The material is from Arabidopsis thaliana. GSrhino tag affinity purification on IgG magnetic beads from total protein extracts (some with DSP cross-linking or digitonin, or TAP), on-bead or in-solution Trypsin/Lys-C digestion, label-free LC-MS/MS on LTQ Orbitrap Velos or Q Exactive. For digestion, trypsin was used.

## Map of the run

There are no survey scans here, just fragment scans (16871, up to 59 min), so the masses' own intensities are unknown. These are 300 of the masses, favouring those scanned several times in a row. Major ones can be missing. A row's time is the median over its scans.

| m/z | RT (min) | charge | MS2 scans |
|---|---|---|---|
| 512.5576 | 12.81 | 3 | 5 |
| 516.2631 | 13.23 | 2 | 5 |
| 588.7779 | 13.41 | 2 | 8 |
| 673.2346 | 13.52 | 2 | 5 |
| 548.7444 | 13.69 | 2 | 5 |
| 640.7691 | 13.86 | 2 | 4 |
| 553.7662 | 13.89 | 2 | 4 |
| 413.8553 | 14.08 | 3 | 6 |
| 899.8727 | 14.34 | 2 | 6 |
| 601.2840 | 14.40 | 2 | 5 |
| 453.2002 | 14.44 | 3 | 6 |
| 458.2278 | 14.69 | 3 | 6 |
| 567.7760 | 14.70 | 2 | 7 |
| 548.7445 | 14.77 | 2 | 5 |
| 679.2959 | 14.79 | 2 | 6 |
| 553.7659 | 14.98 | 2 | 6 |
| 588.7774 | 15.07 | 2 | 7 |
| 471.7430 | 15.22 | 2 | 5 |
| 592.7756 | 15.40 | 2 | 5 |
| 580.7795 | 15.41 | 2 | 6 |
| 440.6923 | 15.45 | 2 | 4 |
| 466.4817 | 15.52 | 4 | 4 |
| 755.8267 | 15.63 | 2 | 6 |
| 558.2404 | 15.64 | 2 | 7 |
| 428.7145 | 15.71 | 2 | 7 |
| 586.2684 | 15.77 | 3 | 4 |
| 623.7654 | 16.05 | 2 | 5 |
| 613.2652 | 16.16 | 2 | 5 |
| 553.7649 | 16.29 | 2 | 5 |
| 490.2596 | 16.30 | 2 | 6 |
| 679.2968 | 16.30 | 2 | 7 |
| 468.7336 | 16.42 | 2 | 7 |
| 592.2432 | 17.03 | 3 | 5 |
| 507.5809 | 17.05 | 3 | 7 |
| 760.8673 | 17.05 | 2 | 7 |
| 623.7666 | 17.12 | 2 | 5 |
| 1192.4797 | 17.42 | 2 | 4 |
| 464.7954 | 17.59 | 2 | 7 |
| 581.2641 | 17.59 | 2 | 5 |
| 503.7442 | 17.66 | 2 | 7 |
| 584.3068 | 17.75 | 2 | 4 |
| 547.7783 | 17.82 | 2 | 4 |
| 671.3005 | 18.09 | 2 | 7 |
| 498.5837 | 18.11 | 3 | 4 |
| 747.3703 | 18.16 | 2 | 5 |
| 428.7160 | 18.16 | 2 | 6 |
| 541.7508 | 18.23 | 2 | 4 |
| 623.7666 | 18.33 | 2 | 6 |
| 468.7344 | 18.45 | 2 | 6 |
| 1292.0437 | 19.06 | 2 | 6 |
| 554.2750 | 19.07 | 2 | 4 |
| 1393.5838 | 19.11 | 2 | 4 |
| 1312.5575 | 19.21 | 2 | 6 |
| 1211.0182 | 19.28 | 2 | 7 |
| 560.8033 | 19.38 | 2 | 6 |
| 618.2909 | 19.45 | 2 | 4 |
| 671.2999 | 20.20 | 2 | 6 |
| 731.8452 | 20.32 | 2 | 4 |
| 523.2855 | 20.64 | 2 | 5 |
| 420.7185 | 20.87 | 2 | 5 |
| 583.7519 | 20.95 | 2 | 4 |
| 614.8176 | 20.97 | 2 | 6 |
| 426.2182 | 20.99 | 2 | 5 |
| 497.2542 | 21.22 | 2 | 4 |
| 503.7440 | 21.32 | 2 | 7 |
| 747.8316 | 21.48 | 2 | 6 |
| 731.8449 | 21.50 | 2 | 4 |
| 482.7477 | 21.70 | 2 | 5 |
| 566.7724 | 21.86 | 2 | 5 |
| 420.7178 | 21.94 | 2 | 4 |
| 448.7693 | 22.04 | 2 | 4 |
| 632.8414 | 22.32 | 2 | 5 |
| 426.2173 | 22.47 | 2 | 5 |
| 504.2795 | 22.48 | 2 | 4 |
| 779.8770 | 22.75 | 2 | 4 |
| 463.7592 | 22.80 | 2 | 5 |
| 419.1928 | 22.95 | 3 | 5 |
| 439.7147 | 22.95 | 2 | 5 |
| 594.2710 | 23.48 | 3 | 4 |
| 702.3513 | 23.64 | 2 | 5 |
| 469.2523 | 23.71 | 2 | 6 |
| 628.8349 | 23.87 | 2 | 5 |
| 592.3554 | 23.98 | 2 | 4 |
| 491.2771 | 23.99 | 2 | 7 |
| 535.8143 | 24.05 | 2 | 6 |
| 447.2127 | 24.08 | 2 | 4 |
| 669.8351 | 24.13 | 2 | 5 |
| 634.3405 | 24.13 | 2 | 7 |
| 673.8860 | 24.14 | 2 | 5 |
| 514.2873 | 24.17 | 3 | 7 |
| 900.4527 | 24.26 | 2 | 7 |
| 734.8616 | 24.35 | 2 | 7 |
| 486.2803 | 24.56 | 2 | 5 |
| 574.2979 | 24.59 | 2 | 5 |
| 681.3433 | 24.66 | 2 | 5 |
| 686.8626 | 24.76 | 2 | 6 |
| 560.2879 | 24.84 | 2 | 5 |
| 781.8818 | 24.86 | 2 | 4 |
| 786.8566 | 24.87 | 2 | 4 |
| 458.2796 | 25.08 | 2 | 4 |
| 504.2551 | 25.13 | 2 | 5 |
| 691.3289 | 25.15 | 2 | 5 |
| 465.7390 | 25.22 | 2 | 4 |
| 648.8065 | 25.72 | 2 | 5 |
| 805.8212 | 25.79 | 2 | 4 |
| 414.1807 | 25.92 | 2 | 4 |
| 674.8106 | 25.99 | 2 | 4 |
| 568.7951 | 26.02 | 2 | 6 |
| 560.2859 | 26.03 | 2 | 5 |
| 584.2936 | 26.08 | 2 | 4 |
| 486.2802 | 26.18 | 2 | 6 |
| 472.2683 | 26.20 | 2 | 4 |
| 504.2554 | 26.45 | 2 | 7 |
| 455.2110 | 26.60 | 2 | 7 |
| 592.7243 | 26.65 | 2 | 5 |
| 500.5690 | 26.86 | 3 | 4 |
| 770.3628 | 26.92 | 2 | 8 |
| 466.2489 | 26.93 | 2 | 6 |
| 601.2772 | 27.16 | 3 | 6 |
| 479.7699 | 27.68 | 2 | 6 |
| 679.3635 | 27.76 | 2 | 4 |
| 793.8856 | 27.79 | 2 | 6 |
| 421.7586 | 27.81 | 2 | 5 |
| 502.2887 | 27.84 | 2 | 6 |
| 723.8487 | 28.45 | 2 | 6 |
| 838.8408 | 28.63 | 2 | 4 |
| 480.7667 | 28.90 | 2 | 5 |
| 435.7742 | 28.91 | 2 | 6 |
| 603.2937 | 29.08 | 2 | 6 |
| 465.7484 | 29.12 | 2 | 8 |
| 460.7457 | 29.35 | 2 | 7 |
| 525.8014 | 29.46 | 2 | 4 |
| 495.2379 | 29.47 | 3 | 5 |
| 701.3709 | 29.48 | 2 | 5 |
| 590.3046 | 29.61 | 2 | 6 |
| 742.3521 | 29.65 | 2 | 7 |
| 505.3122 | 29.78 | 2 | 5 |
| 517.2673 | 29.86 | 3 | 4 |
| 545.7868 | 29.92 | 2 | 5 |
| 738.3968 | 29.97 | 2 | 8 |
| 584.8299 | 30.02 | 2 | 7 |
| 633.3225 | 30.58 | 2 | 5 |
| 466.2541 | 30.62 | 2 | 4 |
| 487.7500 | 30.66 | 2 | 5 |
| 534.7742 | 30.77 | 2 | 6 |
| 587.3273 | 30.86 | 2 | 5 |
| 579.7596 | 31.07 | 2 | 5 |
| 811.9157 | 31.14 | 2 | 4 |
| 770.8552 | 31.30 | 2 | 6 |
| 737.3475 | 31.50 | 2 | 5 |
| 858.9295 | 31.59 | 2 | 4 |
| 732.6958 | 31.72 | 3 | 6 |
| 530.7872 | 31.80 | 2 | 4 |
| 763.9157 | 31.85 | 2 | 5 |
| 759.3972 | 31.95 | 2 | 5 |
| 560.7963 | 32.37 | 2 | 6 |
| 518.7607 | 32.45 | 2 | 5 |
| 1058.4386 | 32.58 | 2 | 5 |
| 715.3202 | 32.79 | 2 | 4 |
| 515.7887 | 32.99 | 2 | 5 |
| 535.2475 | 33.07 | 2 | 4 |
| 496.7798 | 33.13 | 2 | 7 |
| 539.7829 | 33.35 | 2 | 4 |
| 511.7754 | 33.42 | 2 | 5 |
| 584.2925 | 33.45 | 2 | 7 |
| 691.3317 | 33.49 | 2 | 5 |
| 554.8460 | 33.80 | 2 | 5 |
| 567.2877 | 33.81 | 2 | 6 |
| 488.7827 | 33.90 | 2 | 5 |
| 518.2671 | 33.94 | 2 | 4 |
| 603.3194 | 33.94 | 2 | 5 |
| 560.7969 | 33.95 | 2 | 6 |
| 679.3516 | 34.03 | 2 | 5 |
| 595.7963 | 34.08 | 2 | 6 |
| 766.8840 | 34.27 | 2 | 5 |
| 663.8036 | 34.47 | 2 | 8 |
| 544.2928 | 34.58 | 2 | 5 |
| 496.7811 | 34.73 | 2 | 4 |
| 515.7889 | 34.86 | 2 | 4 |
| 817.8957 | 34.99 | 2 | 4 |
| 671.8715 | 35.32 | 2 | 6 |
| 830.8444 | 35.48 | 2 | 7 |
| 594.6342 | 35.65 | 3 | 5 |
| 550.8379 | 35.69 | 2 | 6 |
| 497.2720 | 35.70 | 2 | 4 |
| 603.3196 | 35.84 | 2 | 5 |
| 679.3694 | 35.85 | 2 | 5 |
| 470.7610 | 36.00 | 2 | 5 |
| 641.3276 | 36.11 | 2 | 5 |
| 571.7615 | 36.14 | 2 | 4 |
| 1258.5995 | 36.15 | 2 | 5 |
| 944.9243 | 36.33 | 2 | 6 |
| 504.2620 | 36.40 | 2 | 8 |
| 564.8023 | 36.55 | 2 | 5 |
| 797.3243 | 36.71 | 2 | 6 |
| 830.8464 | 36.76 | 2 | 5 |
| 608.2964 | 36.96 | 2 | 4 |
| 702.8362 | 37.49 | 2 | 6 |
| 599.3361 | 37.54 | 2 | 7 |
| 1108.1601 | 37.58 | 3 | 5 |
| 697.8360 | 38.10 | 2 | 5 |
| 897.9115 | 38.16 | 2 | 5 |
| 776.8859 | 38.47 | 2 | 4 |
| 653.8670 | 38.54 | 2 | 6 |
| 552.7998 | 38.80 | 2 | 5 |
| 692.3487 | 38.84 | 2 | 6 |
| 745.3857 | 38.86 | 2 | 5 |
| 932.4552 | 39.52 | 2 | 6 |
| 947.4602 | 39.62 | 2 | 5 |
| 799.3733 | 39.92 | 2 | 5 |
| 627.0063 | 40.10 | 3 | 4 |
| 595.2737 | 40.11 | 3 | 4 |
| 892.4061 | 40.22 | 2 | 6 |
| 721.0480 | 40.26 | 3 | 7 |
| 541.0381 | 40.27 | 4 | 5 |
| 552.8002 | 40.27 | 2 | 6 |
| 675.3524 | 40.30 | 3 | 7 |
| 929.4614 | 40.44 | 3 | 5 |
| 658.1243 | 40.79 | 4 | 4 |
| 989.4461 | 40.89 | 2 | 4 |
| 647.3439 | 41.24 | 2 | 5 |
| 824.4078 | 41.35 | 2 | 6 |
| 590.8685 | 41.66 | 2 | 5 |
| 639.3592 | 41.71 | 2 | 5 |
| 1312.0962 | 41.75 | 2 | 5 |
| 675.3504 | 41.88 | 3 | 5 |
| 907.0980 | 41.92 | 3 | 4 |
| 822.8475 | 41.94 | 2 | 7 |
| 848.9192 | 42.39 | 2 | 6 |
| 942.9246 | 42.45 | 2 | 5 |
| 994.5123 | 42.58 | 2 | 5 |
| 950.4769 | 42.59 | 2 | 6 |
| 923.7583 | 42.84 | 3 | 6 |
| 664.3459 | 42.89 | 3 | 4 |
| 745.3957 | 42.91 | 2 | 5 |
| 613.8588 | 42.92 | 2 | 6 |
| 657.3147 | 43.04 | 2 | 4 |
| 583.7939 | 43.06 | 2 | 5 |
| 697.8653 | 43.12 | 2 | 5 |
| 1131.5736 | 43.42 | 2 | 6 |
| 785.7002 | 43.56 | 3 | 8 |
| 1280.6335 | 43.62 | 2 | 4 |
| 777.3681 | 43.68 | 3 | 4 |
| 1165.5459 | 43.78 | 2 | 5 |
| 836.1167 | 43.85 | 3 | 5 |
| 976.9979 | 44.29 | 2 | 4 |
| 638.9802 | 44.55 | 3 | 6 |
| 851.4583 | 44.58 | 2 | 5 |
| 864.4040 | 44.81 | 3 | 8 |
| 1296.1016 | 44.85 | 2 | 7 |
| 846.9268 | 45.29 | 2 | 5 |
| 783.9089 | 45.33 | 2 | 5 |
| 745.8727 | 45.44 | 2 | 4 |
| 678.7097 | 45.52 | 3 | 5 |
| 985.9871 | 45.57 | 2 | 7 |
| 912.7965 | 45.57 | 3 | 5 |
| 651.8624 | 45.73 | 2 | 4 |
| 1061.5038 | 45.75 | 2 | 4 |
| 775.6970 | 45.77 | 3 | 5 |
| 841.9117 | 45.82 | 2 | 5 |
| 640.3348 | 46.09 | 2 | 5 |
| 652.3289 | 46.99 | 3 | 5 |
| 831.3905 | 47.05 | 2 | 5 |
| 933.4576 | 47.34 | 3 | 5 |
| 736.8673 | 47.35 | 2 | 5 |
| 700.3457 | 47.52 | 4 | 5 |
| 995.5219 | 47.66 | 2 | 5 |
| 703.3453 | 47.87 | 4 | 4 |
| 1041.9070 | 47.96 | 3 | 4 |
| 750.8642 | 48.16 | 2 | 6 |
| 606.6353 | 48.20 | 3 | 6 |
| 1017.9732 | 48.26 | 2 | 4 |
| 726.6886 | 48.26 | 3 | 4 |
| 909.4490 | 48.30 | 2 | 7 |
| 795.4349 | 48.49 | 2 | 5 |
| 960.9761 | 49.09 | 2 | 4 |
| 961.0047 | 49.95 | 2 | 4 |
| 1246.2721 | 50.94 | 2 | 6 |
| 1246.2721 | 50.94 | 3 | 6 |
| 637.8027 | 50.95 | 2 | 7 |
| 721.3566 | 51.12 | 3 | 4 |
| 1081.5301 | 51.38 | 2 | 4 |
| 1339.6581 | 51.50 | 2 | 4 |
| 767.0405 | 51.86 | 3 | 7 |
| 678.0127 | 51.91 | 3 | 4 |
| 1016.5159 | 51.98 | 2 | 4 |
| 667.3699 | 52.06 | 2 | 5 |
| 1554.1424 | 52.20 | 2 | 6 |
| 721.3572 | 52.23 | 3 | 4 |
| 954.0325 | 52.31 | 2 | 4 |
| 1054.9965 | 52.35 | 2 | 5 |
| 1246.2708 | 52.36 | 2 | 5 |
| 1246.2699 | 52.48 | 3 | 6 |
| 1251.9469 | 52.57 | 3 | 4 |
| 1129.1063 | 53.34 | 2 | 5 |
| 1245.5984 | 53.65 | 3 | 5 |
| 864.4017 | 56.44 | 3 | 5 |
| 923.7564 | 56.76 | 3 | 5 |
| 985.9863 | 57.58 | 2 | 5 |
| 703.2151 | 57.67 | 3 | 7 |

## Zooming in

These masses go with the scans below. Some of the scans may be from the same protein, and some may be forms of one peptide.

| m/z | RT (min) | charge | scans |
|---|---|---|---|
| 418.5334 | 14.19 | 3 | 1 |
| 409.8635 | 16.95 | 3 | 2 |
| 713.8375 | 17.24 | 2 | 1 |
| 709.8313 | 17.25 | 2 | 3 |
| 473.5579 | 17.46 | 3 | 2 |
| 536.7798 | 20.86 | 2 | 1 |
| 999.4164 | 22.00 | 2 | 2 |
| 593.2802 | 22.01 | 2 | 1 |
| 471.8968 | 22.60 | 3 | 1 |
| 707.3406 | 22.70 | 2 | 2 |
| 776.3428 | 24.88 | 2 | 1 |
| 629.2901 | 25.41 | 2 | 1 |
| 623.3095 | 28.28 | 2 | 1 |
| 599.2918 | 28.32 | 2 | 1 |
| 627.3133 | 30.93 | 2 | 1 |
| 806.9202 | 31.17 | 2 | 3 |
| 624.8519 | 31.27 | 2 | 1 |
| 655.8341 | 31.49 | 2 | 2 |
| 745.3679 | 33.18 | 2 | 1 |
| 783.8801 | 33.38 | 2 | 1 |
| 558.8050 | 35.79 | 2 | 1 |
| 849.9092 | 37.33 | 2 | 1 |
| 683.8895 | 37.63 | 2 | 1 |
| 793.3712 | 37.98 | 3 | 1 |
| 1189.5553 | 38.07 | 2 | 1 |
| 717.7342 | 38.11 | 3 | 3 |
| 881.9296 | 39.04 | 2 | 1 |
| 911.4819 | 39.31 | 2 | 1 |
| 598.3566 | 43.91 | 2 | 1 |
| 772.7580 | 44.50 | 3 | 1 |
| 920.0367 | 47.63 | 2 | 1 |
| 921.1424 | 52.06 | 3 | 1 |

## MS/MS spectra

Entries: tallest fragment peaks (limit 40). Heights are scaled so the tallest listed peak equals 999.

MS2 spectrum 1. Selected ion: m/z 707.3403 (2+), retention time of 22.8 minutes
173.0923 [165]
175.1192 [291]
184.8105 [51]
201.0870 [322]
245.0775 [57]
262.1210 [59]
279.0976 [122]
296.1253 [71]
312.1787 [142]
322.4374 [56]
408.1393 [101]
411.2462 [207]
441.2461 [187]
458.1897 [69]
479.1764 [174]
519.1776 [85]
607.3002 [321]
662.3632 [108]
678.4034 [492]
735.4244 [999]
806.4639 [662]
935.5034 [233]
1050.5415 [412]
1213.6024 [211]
Best candidate: AEYDEAGPGIVHR [99%]
Protein: Actin-8 (ACT8, Q96293) (or a close relative)
Peak annotations: 173.0923 a2, 175.1192 y1, 201.0870 b2, 245.0775 internal-DE, 279.0976 internal-YD, 312.1787 y2, 408.1393 internal-EYD, 411.2462 y3, 479.1764 b4, 607.3002 y11²⁺, 678.4034 y6, 735.4244 y7, 806.4639 y8, 935.5034 y9, 1050.5415 y10, 1213.6024 y11

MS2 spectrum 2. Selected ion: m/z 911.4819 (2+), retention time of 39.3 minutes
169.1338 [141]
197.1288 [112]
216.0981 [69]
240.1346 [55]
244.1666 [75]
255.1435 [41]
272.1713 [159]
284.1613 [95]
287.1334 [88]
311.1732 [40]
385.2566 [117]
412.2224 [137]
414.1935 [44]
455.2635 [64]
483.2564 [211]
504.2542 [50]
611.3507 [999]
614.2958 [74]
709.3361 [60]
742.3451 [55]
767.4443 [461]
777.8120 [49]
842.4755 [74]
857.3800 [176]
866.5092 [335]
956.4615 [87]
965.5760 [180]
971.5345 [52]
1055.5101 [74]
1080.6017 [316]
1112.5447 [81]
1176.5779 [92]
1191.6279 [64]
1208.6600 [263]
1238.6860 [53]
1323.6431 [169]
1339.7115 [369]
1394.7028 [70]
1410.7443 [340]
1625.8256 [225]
Best candidate: PVSQAMQDVVGVPEIPR [99%]
Protein: hypothetical protein (At4g34290, A0A178UX40)
Peak annotations: 169.1338 a2, 197.1288 b2, 216.0981 internal-SQ, 255.1435 y2-NH3, 272.1713 y2, 284.1613 b3, 287.1334 internal-SQA, 385.2566 y3, 412.2224 b4, 455.2635 a5, 483.2564 b5, 611.3507 y5, 614.2958 b6, 742.3451 b7, 767.4443 y7, 857.3800 b8, 866.5092 y8, 956.4615 b9, 965.5760 y9, 1055.5101 b10, 1080.6017 y10, 1112.5447 b11, 1191.6279 y11-NH3, 1208.6600 y11, 1339.7115 y12, 1410.7443 y13, 1625.8256 y15

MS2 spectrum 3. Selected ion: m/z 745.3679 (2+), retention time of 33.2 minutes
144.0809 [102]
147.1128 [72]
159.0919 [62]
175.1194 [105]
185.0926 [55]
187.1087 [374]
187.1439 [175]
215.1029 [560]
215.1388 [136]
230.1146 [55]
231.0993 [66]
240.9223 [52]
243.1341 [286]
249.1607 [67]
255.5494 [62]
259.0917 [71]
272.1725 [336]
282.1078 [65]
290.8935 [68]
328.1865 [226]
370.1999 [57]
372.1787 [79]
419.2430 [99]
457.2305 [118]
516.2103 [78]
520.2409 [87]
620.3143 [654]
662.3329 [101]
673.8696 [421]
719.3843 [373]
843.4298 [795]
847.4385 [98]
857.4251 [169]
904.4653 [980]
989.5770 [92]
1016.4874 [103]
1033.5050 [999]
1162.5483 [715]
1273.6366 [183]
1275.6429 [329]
Best candidate: DVLEEGQVSNFPR [99%]
Protein: AP-1 complex subunit gamma-1 (GAMMA-ADR, Q84K16)
Peak annotations: 175.1194 y1, 187.1087 a2, 215.1029 b2, 215.1388 internal-LE-CO, 231.0993 internal-EE-CO, 243.1341 internal-LE, 259.0917 internal-EE, 272.1725 y2, 328.1865 b3, 372.1787 internal-LEE, 419.2430 y3, 457.2305 b4, 620.3143 y5, 719.3843 y6, 847.4385 y7, 904.4653 y8, 1016.4874 y9-NH3, 1033.5050 y9, 1162.5483 y10, 1275.6429 y11

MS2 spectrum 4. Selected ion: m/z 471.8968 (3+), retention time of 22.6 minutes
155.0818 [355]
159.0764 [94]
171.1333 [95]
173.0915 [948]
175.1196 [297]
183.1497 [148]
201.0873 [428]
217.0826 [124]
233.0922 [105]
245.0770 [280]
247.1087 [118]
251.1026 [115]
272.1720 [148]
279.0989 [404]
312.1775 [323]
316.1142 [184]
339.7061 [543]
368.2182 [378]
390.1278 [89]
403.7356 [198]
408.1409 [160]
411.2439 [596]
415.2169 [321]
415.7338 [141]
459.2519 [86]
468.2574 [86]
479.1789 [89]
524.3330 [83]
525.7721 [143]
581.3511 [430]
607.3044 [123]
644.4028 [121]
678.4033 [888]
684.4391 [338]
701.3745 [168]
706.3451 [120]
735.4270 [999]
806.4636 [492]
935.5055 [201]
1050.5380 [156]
Same neutral mass as scan 1, at another charge and at about the same time. The peaks in common include scan 1's y2, y3, y6, y7, y8, y9, y10 and y11²⁺.
Best candidate: AEYDEAGPGIVHR [99%]
Protein: Actin-8 (ACT8, Q96293) (or a close relative)
Peak annotations: 155.0818 internal-GP, 173.0915 a2, 175.1196 y1, 201.0873 b2, 217.0826 internal-DE-CO, 245.0770 internal-DE, 251.1026 internal-YD-CO, 279.0989 internal-YD, 312.1775 y2, 316.1142 internal-DEA, 339.7061 y6²⁺, 368.2182 y7²⁺, 390.1278 internal-EYD-H2O, 403.7356 y8²⁺, 408.1409 internal-EYD, 411.2439 y3, 459.2519 y9-H2O²⁺, 468.2574 y9²⁺, 479.1789 b4, 524.3330 y4, 525.7721 y10²⁺, 581.3511 y5, 607.3044 y11²⁺, 678.4033 y6, 735.4270 y7, 806.4636 y8, 935.5055 y9, 1050.5380 y10

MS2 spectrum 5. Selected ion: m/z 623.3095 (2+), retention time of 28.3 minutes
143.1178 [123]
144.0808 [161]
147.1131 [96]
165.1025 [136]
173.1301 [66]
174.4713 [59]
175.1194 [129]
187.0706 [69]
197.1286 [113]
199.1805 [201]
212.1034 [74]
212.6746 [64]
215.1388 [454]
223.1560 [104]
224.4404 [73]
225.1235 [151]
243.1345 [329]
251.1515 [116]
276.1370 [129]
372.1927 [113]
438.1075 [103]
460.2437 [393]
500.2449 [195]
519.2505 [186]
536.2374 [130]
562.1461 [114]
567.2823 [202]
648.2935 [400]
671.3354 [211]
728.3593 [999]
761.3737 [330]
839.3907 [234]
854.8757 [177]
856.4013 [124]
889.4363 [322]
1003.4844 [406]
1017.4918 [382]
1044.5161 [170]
Best candidate: ELFQGPNPTDK [99%]
Protein: TOM1-like protein 1 (TOL1, Q9LFL3)
Peak annotations: 147.1131 y1, 212.1034 internal-PN, 215.1388 a2, 225.1235 b2-H2O, 243.1345 b2, 276.1370 internal-FQ, 372.1927 b3-H2O, 460.2437 y4, 500.2449 b4-H2O, 671.3354 y6, 728.3593 y7, 839.3907 y8-NH3, 1003.4844 y9

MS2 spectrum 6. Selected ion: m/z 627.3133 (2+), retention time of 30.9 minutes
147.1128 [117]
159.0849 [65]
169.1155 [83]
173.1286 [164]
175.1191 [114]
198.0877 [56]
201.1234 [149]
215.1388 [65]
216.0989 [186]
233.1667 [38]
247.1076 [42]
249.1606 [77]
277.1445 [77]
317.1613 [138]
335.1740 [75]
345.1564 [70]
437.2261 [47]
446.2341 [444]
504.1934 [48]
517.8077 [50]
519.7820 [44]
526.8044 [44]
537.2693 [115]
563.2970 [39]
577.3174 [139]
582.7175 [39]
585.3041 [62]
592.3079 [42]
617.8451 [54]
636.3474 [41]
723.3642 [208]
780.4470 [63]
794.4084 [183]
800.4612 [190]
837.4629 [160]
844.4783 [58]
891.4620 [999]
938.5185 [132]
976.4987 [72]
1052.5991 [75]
Best candidate: AGSFPASVSTMAK [99%]
Protein: AP-1 complex subunit gamma-1 (GAMMA-ADR, Q84K16)
Peak annotations: 147.1128 y1, 198.0877 b3-H2O, 201.1234 y2-NH3, 216.0989 b3, 345.1564 b4-H2O, 437.2261 y9-H2O²⁺, 446.2341 y9²⁺, 537.2693 y5, 723.3642 y7, 794.4084 y8, 891.4620 y9

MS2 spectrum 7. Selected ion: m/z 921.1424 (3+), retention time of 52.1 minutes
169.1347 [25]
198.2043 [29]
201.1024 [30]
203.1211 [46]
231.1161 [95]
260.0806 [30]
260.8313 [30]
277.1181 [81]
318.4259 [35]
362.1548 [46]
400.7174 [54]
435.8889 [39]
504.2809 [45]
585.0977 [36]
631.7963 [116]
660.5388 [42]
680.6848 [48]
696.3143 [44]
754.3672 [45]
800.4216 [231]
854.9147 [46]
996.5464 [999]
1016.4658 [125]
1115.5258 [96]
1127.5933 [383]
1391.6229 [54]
Best candidate: MVMPGDNVTAVFELIM(ox)PVPLETGQR via the M+1 peak [85%]; alternatively none of these [15%]
Protein: Elongation factor Tu, mitochondrial (TUFA, Q9ZT91)
Peak annotations: 203.1211 a2, 231.1161 b2, 277.1181 internal-FE, 362.1548 b3, 400.7174 y7²⁺, 800.4216 y7, 996.5464 y9, 1016.4658 b10, 1115.5258 b11, 1391.6229 b13

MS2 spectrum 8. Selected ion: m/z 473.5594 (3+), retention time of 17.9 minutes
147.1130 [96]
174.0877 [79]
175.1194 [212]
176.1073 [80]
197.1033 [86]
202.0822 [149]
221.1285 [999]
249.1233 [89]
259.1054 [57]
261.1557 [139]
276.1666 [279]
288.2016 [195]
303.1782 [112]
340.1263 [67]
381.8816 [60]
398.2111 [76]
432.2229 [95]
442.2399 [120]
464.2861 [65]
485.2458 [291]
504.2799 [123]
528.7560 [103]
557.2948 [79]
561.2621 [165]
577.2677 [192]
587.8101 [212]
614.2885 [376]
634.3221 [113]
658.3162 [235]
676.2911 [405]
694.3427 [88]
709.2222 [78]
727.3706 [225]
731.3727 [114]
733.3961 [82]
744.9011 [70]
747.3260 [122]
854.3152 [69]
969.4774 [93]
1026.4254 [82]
Best candidate: TFNSGNALESHNK [99%]
Protein: Histone deacetylase HDT1 (HDT1, Q9FVE6)
Peak annotations: 147.1130 y1, 174.0877 internal-NS-CO, 202.0822 internal-NS, 221.1285 a2, 249.1233 b2, 259.1054 internal-NSG, 261.1557 y2, 398.2111 y3, 485.2458 y4, 528.7560 y10²⁺, 577.2677 y11-NH3²⁺, 614.2885 y5, 727.3706 y6, 969.4774 y9

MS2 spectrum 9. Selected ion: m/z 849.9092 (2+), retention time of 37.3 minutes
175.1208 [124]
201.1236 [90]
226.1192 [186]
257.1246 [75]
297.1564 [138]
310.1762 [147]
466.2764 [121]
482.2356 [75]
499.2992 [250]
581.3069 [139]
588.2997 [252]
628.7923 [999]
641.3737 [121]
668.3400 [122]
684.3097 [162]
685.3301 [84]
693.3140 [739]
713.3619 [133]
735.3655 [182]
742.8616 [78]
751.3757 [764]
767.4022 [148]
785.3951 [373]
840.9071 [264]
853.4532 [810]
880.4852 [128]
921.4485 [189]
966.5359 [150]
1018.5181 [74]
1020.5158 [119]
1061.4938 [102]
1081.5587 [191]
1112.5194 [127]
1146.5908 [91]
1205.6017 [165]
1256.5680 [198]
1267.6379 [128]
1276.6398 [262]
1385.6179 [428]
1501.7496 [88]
Best candidate: AASSDWDLPDAAPGIGR [99%]
Protein: hypothetical protein (AN1_LOCUS26742, A0A654GF01)
Peak annotations: 175.1208 y1, 226.1192 internal-APG, 297.1564 internal-AAPG, 499.2992 y5, 641.3737 y7, 735.3655 y14²⁺, 840.9071 prec-H2O²⁺, 853.4532 y9, 966.5359 y10, 1081.5587 y11, 1267.6379 y12

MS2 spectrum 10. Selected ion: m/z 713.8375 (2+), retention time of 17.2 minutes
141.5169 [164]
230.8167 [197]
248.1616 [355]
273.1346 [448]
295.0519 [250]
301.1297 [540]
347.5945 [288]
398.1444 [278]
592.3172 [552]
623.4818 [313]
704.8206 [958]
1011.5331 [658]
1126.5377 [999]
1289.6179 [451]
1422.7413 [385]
Best candidate: HYDSPTNPAAPTR [90%]
Protein: Outer envelope protein 64, chloroplastic (OEP64, Q9LVH5)
Peak annotations: 273.1346 a2, 301.1297 b2, 398.1444 b3-H2O, 704.8206 prec-H2O²⁺, 1011.5331 y10, 1126.5377 y11, 1289.6179 y12

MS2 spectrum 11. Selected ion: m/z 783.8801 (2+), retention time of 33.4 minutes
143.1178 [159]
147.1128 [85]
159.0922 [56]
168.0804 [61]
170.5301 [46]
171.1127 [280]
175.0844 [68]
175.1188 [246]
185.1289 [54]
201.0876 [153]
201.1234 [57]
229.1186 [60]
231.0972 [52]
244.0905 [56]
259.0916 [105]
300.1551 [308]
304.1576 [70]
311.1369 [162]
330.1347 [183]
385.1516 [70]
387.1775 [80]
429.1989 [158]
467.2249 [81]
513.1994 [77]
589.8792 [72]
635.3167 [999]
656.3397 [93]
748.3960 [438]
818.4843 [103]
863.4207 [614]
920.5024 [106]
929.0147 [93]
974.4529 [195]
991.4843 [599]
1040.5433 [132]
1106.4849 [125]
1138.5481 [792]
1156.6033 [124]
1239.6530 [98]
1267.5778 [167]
Best candidate: VAEEFQDLPAYER [99%]
Protein: GTP-binding protein ERG (ERG, O82653)
Peak annotations: 143.1178 a2, 171.1127 b2, 175.1188 y1, 201.0876 internal-AE, 201.1234 internal-DL-CO, 229.1186 internal-DL, 231.0972 internal-EE-CO, 244.0905 internal-QD, 259.0916 internal-EE, 300.1551 b3, 304.1576 y2, 429.1989 b4, 467.2249 y3, 635.3167 y5, 748.3960 y6, 863.4207 y7, 974.4529 y8-NH3, 991.4843 y8, 1138.5481 y9, 1267.5778 y10

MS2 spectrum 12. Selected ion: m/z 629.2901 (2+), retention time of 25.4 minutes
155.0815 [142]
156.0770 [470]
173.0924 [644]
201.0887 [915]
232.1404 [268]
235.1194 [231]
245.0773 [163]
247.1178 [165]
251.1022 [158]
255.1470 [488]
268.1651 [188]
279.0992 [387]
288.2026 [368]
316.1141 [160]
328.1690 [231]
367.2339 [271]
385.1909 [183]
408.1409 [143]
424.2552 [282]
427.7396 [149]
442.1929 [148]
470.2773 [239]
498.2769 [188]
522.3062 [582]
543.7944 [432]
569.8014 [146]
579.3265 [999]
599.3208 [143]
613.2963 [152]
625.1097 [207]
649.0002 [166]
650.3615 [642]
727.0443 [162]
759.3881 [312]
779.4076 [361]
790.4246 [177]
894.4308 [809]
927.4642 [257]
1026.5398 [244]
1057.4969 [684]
Against scan 1, this peptide measures about 156.10 Da lighter. Shared peaks include scan 1's b2. Shifted by that mass: scan 1's y2 to 156.0770 (y1 here), y3 to 255.1470 (y2 here), y6 to 522.3062 (y5 here), y7 to 579.3265 (y6 here), y8 to 650.3615 (y7 here).
Best candidate: AEYDEAGPGIVH [99%]
Protein: Actin-8 (ACT8, Q96293) (or a close relative)
Peak annotations: 155.0815 internal-GP, 156.0770 y1, 173.0924 a2, 201.0887 b2, 245.0773 internal-DE, 251.1022 internal-YD-CO, 255.1470 y2, 268.1651 internal-PGI, 279.0992 internal-YD, 316.1141 internal-DEA, 367.2339 internal-PGIV, 408.1409 internal-EYD, 522.3062 y5, 579.3265 y6, 650.3615 y7, 779.4076 y8, 894.4308 y9, 1057.4969 y10

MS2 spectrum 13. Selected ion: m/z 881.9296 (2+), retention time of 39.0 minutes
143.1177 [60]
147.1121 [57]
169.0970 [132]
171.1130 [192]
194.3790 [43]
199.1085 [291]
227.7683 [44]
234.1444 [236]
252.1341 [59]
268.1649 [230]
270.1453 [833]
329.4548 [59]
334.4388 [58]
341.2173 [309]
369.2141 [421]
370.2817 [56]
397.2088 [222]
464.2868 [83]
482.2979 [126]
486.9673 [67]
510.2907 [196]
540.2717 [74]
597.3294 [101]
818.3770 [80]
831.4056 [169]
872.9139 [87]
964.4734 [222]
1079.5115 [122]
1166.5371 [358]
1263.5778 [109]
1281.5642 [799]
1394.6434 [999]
Best candidate: NRPLSDEELDAMFPK via the M+1 peak [35%]; alternatively none of these [65%]
Protein: hypothetical protein (AN1_LOCUS26742, A0A654GF01), if the peptide is right
Peak annotations: 147.1121 y1, 872.9139 prec-NH3²⁺, 1079.5115 y9, 1263.5778 y11-H2O, 1281.5642 y11, 1394.6434 y12

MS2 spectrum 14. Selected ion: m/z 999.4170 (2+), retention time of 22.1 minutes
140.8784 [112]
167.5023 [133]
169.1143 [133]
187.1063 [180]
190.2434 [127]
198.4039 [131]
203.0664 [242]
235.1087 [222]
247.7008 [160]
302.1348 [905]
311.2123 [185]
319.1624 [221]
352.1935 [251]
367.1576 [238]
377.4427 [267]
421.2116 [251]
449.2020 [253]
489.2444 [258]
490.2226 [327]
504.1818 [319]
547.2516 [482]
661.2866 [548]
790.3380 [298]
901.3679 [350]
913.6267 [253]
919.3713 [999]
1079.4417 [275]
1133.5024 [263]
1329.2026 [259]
Best candidate: SDVFSDQSNVEENGNGN(deam)GK [65%]; alternatively SDVFSDQSNVEENGN(deam)GNGK [25%]; alternatively none of these [10%]
Protein: Translation initiation factor eIF2B subunit gamma (At5g19485, Q1G3F7)
Peak annotations, assuming the first: 187.1063 y2-NH3, 203.0664 b2, 235.1087 internal-FS, 302.1348 b3, 319.1624 y3, 421.2116 a4, 449.2020 b4, 490.2226 y5, 547.2516 y6, 661.2866 y7, 790.3380 y8, 901.3679 y9-H2O, 919.3713 y9

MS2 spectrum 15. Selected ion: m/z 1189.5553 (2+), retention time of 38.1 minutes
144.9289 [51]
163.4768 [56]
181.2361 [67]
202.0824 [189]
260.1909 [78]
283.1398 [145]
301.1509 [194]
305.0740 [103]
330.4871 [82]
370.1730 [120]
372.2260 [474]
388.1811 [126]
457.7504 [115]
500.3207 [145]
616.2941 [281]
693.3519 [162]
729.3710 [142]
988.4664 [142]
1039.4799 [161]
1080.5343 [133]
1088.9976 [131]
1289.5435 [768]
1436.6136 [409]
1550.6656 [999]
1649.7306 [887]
Best candidate: NSVSLDIVNFGEDDDEEKPQK [99%]
Protein: 26S proteasome non-ATPase regulatory subunit 4 homolog (RPN10, P55034)
Peak annotations: 202.0824 b2, 283.1398 b3-H2O, 301.1509 b3, 370.1730 b4-H2O, 372.2260 y3, 388.1811 b4, 500.3207 y4, 616.2941 b6, 729.3710 b7, 988.4664 y8, 1039.4799 y18²⁺, 1088.9976 y19²⁺, 1289.5435 y11, 1436.6136 y12, 1550.6656 y13, 1649.7306 y14

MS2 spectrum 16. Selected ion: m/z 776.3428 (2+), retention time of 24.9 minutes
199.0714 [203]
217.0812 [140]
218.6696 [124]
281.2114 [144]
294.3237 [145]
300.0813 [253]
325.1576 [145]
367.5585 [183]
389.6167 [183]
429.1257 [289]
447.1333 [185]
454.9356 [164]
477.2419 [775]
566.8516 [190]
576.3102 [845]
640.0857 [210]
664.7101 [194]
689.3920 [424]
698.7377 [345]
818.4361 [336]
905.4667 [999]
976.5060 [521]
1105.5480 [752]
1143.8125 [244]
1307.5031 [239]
Best candidate: DDSEEASEIVGTSGR [99%]
Protein: Protein RRP6-like 2 (RRP6L2, A9LLI7)
Peak annotations: 199.0714 internal-SE-H2O, 217.0812 internal-SE, 300.0813 b3-H2O, 429.1257 b4-H2O, 447.1333 b4, 477.2419 y5, 576.3102 y6, 689.3920 y7, 818.4361 y8, 905.4667 y9, 976.5060 y10, 1105.5480 y11

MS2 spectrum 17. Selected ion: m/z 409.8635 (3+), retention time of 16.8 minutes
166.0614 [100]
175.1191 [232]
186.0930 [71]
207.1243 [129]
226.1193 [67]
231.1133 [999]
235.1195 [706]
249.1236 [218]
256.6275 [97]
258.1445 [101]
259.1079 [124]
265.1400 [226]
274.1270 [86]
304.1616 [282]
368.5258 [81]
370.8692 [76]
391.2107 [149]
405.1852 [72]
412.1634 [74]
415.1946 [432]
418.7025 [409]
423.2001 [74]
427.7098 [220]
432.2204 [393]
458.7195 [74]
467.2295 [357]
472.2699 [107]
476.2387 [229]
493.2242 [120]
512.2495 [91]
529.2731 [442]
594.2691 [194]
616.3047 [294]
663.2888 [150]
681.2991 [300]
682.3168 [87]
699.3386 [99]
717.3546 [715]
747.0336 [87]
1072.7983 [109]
Best candidate: EFPHTSPQER [99%]
Protein: Clustered mitochondria protein (FMT, F4J5S1)
Peak annotations: 175.1191 y1, 207.1243 internal-PH-CO, 226.1193 internal-PQ, 235.1195 internal-PH, 249.1236 a2, 256.6275 y4-NH3²⁺, 259.1079 b2-H2O, 265.1400 y4²⁺, 304.1616 y2, 415.1946 y3-NH3, 418.7025 y7-H2O²⁺, 423.2001 internal-PHTS, 427.7098 y7²⁺, 432.2204 y3, 467.2295 y8-H2O²⁺, 476.2387 y8²⁺, 493.2242 b4-H2O, 512.2495 y4-NH3, 529.2731 y4, 594.2691 b5-H2O, 616.3047 y5, 681.2991 b6-H2O, 699.3386 y6-H2O, 717.3546 y6

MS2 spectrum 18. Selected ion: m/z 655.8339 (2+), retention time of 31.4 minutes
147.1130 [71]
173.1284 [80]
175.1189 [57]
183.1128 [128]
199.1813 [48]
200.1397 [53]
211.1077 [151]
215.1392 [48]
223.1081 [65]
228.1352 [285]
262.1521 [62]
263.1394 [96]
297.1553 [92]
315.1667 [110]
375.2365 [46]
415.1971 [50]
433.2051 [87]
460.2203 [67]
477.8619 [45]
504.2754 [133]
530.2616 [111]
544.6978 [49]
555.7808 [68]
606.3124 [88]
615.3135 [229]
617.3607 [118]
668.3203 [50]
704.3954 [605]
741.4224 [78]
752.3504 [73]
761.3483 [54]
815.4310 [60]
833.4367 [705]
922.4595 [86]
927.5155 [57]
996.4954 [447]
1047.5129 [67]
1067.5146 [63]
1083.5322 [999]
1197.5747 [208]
Best candidate: LNSYESLELSR [99%]
Protein: Clathrin heavy chain 1 (CHC1, Q0WNJ6) (or a close relative)
Peak annotations: 175.1189 y1, 200.1397 a2, 211.1077 b2-NH3, 228.1352 b2, 262.1521 y2, 297.1553 b3-H2O, 315.1667 b3, 375.2365 y3, 460.2203 b4-H2O, 504.2754 y4, 617.3607 y5, 704.3954 y6, 815.4310 y7-H2O, 833.4367 y7, 996.4954 y8, 1083.5322 y9, 1197.5747 y10

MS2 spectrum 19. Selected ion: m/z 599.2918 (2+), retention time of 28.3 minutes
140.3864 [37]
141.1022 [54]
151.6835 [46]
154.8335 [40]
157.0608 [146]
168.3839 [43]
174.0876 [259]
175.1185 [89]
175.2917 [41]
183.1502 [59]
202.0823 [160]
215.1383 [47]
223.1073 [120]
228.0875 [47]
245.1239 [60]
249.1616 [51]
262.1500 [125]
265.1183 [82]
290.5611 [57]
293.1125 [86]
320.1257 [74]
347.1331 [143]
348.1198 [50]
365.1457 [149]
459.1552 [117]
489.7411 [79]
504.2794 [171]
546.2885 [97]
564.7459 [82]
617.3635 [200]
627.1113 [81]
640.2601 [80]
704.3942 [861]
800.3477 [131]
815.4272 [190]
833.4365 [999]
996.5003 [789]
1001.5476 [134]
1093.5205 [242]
Against scan 18, the neutral mass is about 113.08 Da lighter. The peaks in common include scan 18's y1, y2, y4, y5, y6, y7 and y8. Shifted by that mass: that scan's b3 to 202.0823 (b2 here).
Best candidate: NSYESLELSR [99%]
Protein: Clathrin heavy chain 1 (CHC1, Q0WNJ6) (or a close relative)
Peak annotations: 174.0876 a2, 175.1185 y1, 202.0823 b2, 245.1239 y2-NH3, 262.1500 y2, 265.1183 internal-YE-CO, 293.1125 internal-YE, 347.1331 b3-H2O, 348.1198 b3-NH3, 365.1457 b3, 504.2794 y4, 617.3635 y5, 704.3942 y6, 815.4272 y7-H2O, 833.4365 y7, 996.5003 y8

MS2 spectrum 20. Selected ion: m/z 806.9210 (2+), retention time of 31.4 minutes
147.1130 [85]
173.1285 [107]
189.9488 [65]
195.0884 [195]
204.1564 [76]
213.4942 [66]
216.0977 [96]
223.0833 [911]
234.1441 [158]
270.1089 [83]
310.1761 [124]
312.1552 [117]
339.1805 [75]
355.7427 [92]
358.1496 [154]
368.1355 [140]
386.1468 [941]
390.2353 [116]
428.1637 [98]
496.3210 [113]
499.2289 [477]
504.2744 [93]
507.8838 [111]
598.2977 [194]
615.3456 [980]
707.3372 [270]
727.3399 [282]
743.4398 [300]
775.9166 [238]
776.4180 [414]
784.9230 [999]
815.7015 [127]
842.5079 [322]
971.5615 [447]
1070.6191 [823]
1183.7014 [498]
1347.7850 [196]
Best candidate: unassigned

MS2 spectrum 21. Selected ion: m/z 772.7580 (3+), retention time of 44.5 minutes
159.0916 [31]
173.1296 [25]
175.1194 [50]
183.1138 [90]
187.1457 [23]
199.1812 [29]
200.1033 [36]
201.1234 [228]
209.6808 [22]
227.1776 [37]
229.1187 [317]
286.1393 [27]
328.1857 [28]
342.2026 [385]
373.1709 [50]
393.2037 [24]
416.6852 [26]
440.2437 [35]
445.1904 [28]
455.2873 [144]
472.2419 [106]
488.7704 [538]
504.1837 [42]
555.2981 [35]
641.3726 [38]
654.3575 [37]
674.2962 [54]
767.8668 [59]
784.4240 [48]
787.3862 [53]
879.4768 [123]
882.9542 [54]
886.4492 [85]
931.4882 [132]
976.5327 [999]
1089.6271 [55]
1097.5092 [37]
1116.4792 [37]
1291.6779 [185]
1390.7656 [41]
Best candidate: DILIVSGDIVSDIPPGAVAATHR [99%]
Protein: Translation initiation factor eIF2B subunit gamma (At5g19485, Q1G3F7)
Peak annotations: 175.1194 y1, 199.1812 internal-IL-CO, 201.1234 a2, 227.1776 internal-IL, 229.1187 b2, 286.1393 internal-GDI, 328.1857 internal-DIV, 342.2026 b3, 373.1709 internal-SGDI, 440.2437 y9²⁺, 455.2873 b4, 488.7704 y10²⁺, 555.2981 y5, 879.4768 y9, 931.4882 y19²⁺, 976.5327 y10, 1089.6271 y11, 1291.6779 y13

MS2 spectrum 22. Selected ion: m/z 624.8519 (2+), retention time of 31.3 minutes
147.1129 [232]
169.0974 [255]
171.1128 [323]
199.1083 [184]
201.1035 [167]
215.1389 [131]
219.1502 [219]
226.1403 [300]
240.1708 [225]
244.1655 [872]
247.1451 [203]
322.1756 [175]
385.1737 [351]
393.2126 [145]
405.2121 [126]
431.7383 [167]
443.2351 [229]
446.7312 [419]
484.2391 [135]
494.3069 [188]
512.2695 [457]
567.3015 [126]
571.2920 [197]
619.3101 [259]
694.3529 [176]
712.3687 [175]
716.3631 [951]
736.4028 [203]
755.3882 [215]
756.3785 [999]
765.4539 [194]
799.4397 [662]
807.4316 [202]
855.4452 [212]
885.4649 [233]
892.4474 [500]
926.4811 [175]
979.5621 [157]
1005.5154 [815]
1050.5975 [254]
Best candidate: PTADVSAIHIPK [99%]
Protein: Water stress and hypersensitive response domain-containing protein (AXX17_At2g41600, A0A178VUS5)
Peak annotations: 147.1129 y1, 171.1128 a2, 199.1083 b2, 244.1655 y2, 385.1737 b4, 446.7312 b9²⁺, 484.2391 b5, 494.3069 y4, 755.3882 b8, 765.4539 y7, 892.4474 b9, 979.5621 y9, 1050.5975 y10

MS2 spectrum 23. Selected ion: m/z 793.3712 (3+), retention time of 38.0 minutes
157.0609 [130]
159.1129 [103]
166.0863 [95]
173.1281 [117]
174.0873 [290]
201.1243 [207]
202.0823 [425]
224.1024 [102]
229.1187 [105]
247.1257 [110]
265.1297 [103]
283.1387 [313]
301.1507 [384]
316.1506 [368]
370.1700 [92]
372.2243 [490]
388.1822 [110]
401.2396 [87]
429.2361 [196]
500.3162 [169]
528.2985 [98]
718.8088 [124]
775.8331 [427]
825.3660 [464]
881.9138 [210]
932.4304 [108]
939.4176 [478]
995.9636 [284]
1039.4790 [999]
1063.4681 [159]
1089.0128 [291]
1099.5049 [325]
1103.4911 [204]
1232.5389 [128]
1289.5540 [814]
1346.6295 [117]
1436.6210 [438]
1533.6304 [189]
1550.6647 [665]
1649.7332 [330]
The same neutral mass as scan 15, in a different charge state and at about the same time. Recurring here: scan 15's y3, y4, y11, y12, y13, y14, y18²⁺ and y19²⁺.
Best candidate: NSVSLDIVNFGEDDDEEKPQK [99%]
Protein: 26S proteasome non-ATPase regulatory subunit 4 homolog (RPN10, P55034)
Peak annotations: 173.1281 internal-SL-CO, 174.0873 a2, 201.1243 internal-SL, 202.0823 b2, 229.1187 internal-LD, 283.1387 b3-H2O, 301.1507 b3, 316.1506 internal-SLD, 370.1700 b4-H2O, 372.2243 y3, 388.1822 b4, 429.2361 internal-SLDI, 500.3162 y4, 718.8088 y12²⁺, 775.8331 y13²⁺, 825.3660 y14²⁺, 881.9138 y15²⁺, 939.4176 y16²⁺, 995.9636 y17²⁺, 1039.4790 y18²⁺, 1089.0128 y19²⁺, 1103.4911 y9, 1232.5389 y10, 1289.5540 y11, 1436.6210 y12, 1533.6304 y13-NH3, 1550.6647 y13, 1649.7332 y14

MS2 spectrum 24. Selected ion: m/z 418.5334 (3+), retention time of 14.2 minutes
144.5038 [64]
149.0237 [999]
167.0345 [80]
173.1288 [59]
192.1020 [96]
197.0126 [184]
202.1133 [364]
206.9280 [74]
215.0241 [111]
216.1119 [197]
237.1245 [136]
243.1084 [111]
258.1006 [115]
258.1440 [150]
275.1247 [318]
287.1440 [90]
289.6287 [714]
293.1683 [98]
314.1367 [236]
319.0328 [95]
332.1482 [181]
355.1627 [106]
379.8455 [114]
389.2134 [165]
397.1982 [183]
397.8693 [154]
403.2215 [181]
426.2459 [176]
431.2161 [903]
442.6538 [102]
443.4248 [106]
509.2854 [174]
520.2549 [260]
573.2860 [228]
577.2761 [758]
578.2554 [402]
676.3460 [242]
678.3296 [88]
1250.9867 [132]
Best candidate: HHGVM(ox)VGMNQK [99%]
Protein: Actin-8 (ACT8, Q96293) (or a close relative)
Peak annotations: 216.1119 b4²⁺, 243.1084 internal-NQ, 258.1440 y2-NH3, 275.1247 b2, 289.6287 b5²⁺, 314.1367 b3-H2O, 332.1482 b3, 389.2134 y3, 403.2215 a4, 431.2161 b4, 520.2549 y4, 577.2761 y5, 578.2554 b5, 676.3460 y6

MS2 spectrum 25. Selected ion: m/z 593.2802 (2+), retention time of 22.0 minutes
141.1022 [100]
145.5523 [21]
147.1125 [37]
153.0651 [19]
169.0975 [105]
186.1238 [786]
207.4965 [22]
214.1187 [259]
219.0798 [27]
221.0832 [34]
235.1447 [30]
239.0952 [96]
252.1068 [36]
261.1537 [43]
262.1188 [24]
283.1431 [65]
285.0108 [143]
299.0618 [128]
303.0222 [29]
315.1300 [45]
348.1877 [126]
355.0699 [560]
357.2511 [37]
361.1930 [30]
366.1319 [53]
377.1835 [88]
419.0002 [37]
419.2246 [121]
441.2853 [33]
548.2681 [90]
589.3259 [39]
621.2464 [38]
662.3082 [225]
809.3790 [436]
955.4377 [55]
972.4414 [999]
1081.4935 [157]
Best candidate: NVYFNEASGGK [99%]
Protein: Tubulin beta-9 chain (TUBB9, P29517)
Peak annotations: 147.1125 y1, 186.1238 a2, 214.1187 b2, 261.1537 y3, 262.1188 internal-FN, 315.1300 internal-NEA, 348.1877 y4, 377.1835 b3, 419.2246 y5, 548.2681 y6, 662.3082 y7, 809.3790 y8, 972.4414 y9

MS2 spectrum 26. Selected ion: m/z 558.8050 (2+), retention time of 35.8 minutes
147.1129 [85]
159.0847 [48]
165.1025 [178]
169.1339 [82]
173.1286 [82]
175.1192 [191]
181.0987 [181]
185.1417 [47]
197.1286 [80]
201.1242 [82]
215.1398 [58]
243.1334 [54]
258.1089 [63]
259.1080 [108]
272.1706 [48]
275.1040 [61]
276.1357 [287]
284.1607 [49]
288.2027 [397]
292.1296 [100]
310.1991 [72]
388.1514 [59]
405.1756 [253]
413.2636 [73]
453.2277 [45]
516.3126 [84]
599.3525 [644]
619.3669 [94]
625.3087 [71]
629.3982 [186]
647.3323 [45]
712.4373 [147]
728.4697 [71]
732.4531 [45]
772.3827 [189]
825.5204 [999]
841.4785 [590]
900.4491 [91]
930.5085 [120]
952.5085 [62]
Best candidate: FQEIPVDLR [99%]
Protein: Eukaryotic translation initiation factor 3 subunit F (TIF3F1, O04202)
Peak annotations: 169.1339 internal-PV-CO, 175.1192 y1, 197.1286 internal-PV, 215.1398 internal-EI-CO, 243.1334 internal-EI, 258.1089 internal-QE, 259.1080 b2-NH3, 276.1357 b2, 288.2027 y2, 388.1514 b3-NH3, 405.1756 b3, 599.3525 y5, 712.4373 y6, 841.4785 y7, 952.5085 y8-NH3

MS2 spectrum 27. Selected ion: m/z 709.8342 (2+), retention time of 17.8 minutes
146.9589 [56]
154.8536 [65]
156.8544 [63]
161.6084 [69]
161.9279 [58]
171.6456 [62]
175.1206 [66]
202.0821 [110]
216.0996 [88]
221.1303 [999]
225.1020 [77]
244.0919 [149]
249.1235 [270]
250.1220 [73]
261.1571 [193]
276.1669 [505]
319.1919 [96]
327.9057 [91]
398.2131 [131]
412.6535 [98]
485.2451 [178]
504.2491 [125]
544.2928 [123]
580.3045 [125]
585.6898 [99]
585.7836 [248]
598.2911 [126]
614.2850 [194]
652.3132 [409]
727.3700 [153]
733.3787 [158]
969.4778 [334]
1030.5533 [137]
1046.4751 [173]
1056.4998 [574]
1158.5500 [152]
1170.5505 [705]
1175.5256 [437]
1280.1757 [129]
The same neutral mass as scan 8, in a different charge state and at about the same time. Shared peaks include that scan's b2, y2, y3, y4, y5, y6 and y9.
Best candidate: TFNSGNALESHNK [99%]
Protein: Histone deacetylase HDT1 (HDT1, Q9FVE6)
Peak annotations: 202.0821 internal-NS, 221.1303 a2, 249.1235 b2, 261.1571 y2, 398.2131 y3, 485.2451 y4, 585.7836 y11²⁺, 614.2850 y5, 727.3700 y6, 969.4778 y9, 1056.4998 y10, 1170.5505 y11

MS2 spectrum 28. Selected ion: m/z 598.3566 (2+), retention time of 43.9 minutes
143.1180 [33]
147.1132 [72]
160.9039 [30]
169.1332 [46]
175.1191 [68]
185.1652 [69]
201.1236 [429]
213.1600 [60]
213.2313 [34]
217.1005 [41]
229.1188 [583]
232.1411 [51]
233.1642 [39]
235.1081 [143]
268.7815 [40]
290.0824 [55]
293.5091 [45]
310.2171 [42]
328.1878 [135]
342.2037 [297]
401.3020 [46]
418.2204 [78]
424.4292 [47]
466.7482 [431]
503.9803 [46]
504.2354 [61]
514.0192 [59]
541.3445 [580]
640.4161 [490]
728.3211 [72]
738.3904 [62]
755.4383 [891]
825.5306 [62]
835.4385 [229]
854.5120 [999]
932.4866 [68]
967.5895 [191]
Best candidate: DLIVDVPVLGR [99%]
Protein: Water stress and hypersensitive response domain-containing protein (AXX17_At2g41600, A0A178VUS5)
Peak annotations: 175.1191 y1, 185.1652 internal-IV-CO, 201.1236 a2, 213.1600 internal-IV, 229.1188 b2, 232.1411 y2, 328.1878 internal-IVD, 342.2037 b3, 541.3445 y5, 640.4161 y6, 755.4383 y7, 854.5120 y8, 967.5895 y9

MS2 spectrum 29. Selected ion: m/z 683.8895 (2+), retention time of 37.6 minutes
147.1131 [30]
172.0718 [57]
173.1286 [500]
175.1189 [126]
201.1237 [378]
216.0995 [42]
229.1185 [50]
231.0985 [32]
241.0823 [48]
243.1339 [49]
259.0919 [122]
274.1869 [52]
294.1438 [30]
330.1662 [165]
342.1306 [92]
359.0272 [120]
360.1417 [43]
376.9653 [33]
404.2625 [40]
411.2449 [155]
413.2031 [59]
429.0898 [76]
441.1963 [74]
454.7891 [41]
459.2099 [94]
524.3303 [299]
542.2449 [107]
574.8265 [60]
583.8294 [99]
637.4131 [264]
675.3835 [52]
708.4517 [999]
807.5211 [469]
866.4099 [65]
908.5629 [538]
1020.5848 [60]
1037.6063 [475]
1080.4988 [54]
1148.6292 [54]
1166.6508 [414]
Best candidate: SLEETVAILHVR [99%]
Protein: Water stress and hypersensitive response domain-containing protein (AXX17_At2g41600, A0A178VUS5)
Peak annotations: 173.1286 a2, 175.1189 y1, 201.1237 b2, 231.0985 internal-ET, 241.0823 internal-EE-H2O, 243.1339 internal-LE, 259.0919 internal-EE, 274.1869 y2, 330.1662 b3, 342.1306 internal-EET-H2O, 360.1417 internal-EET, 404.2625 y7²⁺, 411.2449 y3, 441.1963 b4-H2O, 454.7891 y8²⁺, 459.2099 b4, 524.3303 y4, 542.2449 b5-H2O, 574.8265 y10-H2O²⁺, 583.8294 y10²⁺, 637.4131 y5, 708.4517 y6, 807.5211 y7, 908.5629 y8, 1020.5848 y9-NH3, 1037.6063 y9, 1148.6292 y10-H2O, 1166.6508 y10

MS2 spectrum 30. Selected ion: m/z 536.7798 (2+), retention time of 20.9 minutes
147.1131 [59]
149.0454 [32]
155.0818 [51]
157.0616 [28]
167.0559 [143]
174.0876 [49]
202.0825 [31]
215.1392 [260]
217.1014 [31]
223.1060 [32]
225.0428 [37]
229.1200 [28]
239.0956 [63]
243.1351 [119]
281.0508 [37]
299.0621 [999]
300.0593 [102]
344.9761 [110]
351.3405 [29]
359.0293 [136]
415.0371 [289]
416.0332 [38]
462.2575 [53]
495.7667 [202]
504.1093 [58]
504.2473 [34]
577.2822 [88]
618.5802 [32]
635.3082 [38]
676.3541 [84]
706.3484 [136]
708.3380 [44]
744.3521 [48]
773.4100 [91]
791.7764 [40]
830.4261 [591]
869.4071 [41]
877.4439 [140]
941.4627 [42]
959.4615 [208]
Best candidate: IEGPVDSEVK [99%]
Protein: a variant or close relative of FIP1[V]-like protein (FIPS5, F4KDH9)
Peak annotations: 147.1131 y1, 215.1392 a2, 243.1351 b2, 462.2575 y4, 577.2822 y5, 676.3541 y6, 773.4100 y7, 830.4261 y8, 941.4627 y9-H2O, 959.4615 y9

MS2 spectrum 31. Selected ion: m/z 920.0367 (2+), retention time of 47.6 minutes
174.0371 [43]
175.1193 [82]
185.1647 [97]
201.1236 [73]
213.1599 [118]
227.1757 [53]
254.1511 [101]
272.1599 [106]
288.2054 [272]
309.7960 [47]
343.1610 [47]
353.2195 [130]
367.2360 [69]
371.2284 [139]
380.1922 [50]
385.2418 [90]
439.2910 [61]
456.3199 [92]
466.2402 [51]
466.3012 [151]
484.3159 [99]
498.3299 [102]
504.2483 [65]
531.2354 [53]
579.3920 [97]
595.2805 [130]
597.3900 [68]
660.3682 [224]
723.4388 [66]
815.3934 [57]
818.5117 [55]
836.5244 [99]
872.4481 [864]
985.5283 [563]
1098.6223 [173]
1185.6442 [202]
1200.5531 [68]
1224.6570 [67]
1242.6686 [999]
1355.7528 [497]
Best candidate: VIGTLLGSILPDGTVDIR [99%]
Protein: Eukaryotic translation initiation factor 3 subunit F (TIF3F1, O04202)
Peak annotations: 175.1193 y1, 185.1647 a2, 201.1236 internal-SI, 213.1599 b2, 227.1757 internal-LL, 254.1511 internal-IGT-H2O, 272.1599 internal-IGT, 288.2054 y2, 353.2195 b4-H2O, 371.2284 b4, 385.2418 internal-IGTL, 456.3199 a5, 466.3012 b5-H2O, 484.3159 b5, 579.3920 b6-H2O, 597.3900 b6, 660.3682 y6, 723.4388 b8-H2O, 836.5244 b9-H2O, 872.4481 y8, 985.5283 y9, 1098.6223 y10, 1185.6442 y11, 1224.6570 y12-H2O, 1242.6686 y12, 1355.7528 y13

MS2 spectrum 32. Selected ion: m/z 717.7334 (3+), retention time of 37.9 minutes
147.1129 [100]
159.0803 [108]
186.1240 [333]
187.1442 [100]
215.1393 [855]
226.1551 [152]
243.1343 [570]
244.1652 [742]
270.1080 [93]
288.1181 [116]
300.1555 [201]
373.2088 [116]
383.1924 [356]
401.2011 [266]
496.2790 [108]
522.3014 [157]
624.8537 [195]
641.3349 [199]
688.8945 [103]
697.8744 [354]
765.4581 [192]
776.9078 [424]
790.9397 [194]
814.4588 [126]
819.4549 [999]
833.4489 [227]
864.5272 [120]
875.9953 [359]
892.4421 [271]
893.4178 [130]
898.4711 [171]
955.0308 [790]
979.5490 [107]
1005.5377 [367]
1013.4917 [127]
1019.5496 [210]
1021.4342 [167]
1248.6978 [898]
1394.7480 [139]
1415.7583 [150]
Relative to scan 22, this peptide measures about 902.49 Da heavier. Recurring here: that scan's y1, y2, y7 and y9.
Best candidate: LEGTIGFGKPTADVSAIHIPK [99%]
Protein: Water stress and hypersensitive response domain-containing protein (AXX17_At2g41600, A0A178VUS5)
Peak annotations: 147.1129 y1, 186.1240 internal-GK, 215.1393 a2, 226.1551 y2-H2O, 243.1343 b2, 244.1652 y2, 270.1080 internal-EGT-H2O, 288.1181 internal-EGT, 300.1555 b3, 373.2088 a4, 383.1924 b4-H2O, 401.2011 b4, 496.2790 b5-H2O, 624.8537 y12²⁺, 688.8945 y13²⁺, 765.4581 y7, 790.9397 y15²⁺, 819.4549 y16²⁺, 864.5272 y8, 875.9953 y17²⁺, 955.0308 y19²⁺, 979.5490 y9, 1019.5496 y20²⁺, 1248.6978 y12

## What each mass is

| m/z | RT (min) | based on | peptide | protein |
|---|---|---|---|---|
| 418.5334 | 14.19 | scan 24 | HHGVM(ox)VGMNQK | ACT8 (or a close relative) |
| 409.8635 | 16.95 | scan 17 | EFPHTSPQER | FMT |
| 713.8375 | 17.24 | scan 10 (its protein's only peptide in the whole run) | HYDSPTNPAAPTR | OEP64 (rests on one peptide) |
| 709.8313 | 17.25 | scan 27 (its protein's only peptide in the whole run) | TFNSGNALESHNK | HDT1 (rests on one peptide) |
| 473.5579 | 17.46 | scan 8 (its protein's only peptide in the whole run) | TFNSGNALESHNK | HDT1 (rests on one peptide) |
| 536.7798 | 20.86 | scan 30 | IEGPVDSEVK | a variant or close relative of FIPS5 |
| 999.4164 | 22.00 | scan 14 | SDVFSDQSNVEENGNGN(deam)GK (site uncertain) | Translation initiation factor eIF2B subunit gamma (Q1G3F7) |
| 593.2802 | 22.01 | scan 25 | NVYFNEASGGK | TUBB9 |
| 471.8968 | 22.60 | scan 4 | AEYDEAGPGIVHR | ACT8 (or a close relative) |
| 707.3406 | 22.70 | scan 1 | AEYDEAGPGIVHR | ACT8 (or a close relative) |
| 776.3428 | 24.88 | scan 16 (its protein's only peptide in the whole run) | DDSEEASEIVGTSGR | RRP6L2 (rests on one peptide) |
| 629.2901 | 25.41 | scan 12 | AEYDEAGPGIVH | ACT8 (or a close relative) |
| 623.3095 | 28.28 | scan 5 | ELFQGPNPTDK | TOL1 |
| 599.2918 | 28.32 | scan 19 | NSYESLELSR | CHC1 (or a close relative) |
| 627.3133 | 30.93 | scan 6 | AGSFPASVSTMAK | GAMMA-ADR |
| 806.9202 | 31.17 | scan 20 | unlabelled | - |
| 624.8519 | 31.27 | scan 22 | PTADVSAIHIPK | Water stress and hypersensitive response domain-containing protein (A0A178VUS5) |
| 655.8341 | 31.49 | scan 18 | LNSYESLELSR | CHC1 (or a close relative) |
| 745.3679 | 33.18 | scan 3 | DVLEEGQVSNFPR | GAMMA-ADR |
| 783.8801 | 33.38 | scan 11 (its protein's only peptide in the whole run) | VAEEFQDLPAYER | ERG (rests on one peptide) |
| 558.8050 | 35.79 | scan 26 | FQEIPVDLR | TIF3F1 |
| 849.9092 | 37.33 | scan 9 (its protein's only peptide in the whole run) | AASSDWDLPDAAPGIGR | hypothetical protein (A0A654GF01) (rests on one peptide) |
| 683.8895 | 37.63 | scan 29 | SLEETVAILHVR | Water stress and hypersensitive response domain-containing protein (A0A178VUS5) |
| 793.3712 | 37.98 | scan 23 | NSVSLDIVNFGEDDDEEKPQK | RPN10 |
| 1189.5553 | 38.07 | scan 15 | NSVSLDIVNFGEDDDEEKPQK | RPN10 |
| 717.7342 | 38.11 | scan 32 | LEGTIGFGKPTADVSAIHIPK | Water stress and hypersensitive response domain-containing protein (A0A178VUS5) |
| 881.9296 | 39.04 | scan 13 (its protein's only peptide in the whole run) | NRPLSDEELDAMFPK via the M+1 peak (only a guess) | hypothetical protein (A0A654GF01), if the peptide is right (rests on one peptide) |
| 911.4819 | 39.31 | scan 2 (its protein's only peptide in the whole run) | PVSQAMQDVVGVPEIPR | hypothetical protein (A0A178UX40) (rests on one peptide) |
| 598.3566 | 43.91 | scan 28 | DLIVDVPVLGR | Water stress and hypersensitive response domain-containing protein (A0A178VUS5) |
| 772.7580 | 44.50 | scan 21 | DILIVSGDIVSDIPPGAVAATHR | Translation initiation factor eIF2B subunit gamma (Q1G3F7) |
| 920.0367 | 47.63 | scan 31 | VIGTLLGSILPDGTVDIR | TIF3F1 |
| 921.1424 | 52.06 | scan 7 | MVMPGDNVTAVFELIM(ox)PVPLETGQR via the M+1 peak | TUFA |

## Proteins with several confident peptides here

- Scans 1, 4, 12 and 24: 3 peptides of Actin-8 (ACT8, Q96293). These scans cover residues 42-52 and 362-374 of its 377 residues. Each could also come from a close relative.
- Scans 3 and 6: 2 peptides of AP-1 complex subunit gamma-1 (GAMMA-ADR, Q84K16). These scans cover residues 603-615 and 862-874 of its 876 residues.
- Scans 14 and 21: 2 peptides of Translation initiation factor eIF2B subunit gamma (At5g19485, Q1G3F7). These scans cover residues 105-127 and 248-266 of its 456 residues.
- Scans 18 and 19: 2 peptides of Clathrin heavy chain 1 (CHC1, Q0WNJ6). These scans cover residues 440-450 of its 1705 residues. Each could also come from a close relative.
- Scans 22, 28, 29 and 32: 4 peptides of Water stress and hypersensitive response domain-containing protein (AXX17_At2g41600, A0A178VUS5). These scans cover residues 57-77, 165-175 and 205-216 of its 325 residues.
- Scans 26 and 31: 2 peptides of Eukaryotic translation initiation factor 3 subunit F (TIF3F1, O04202). These scans cover residues 52-69 and 169-177 of its 293 residues.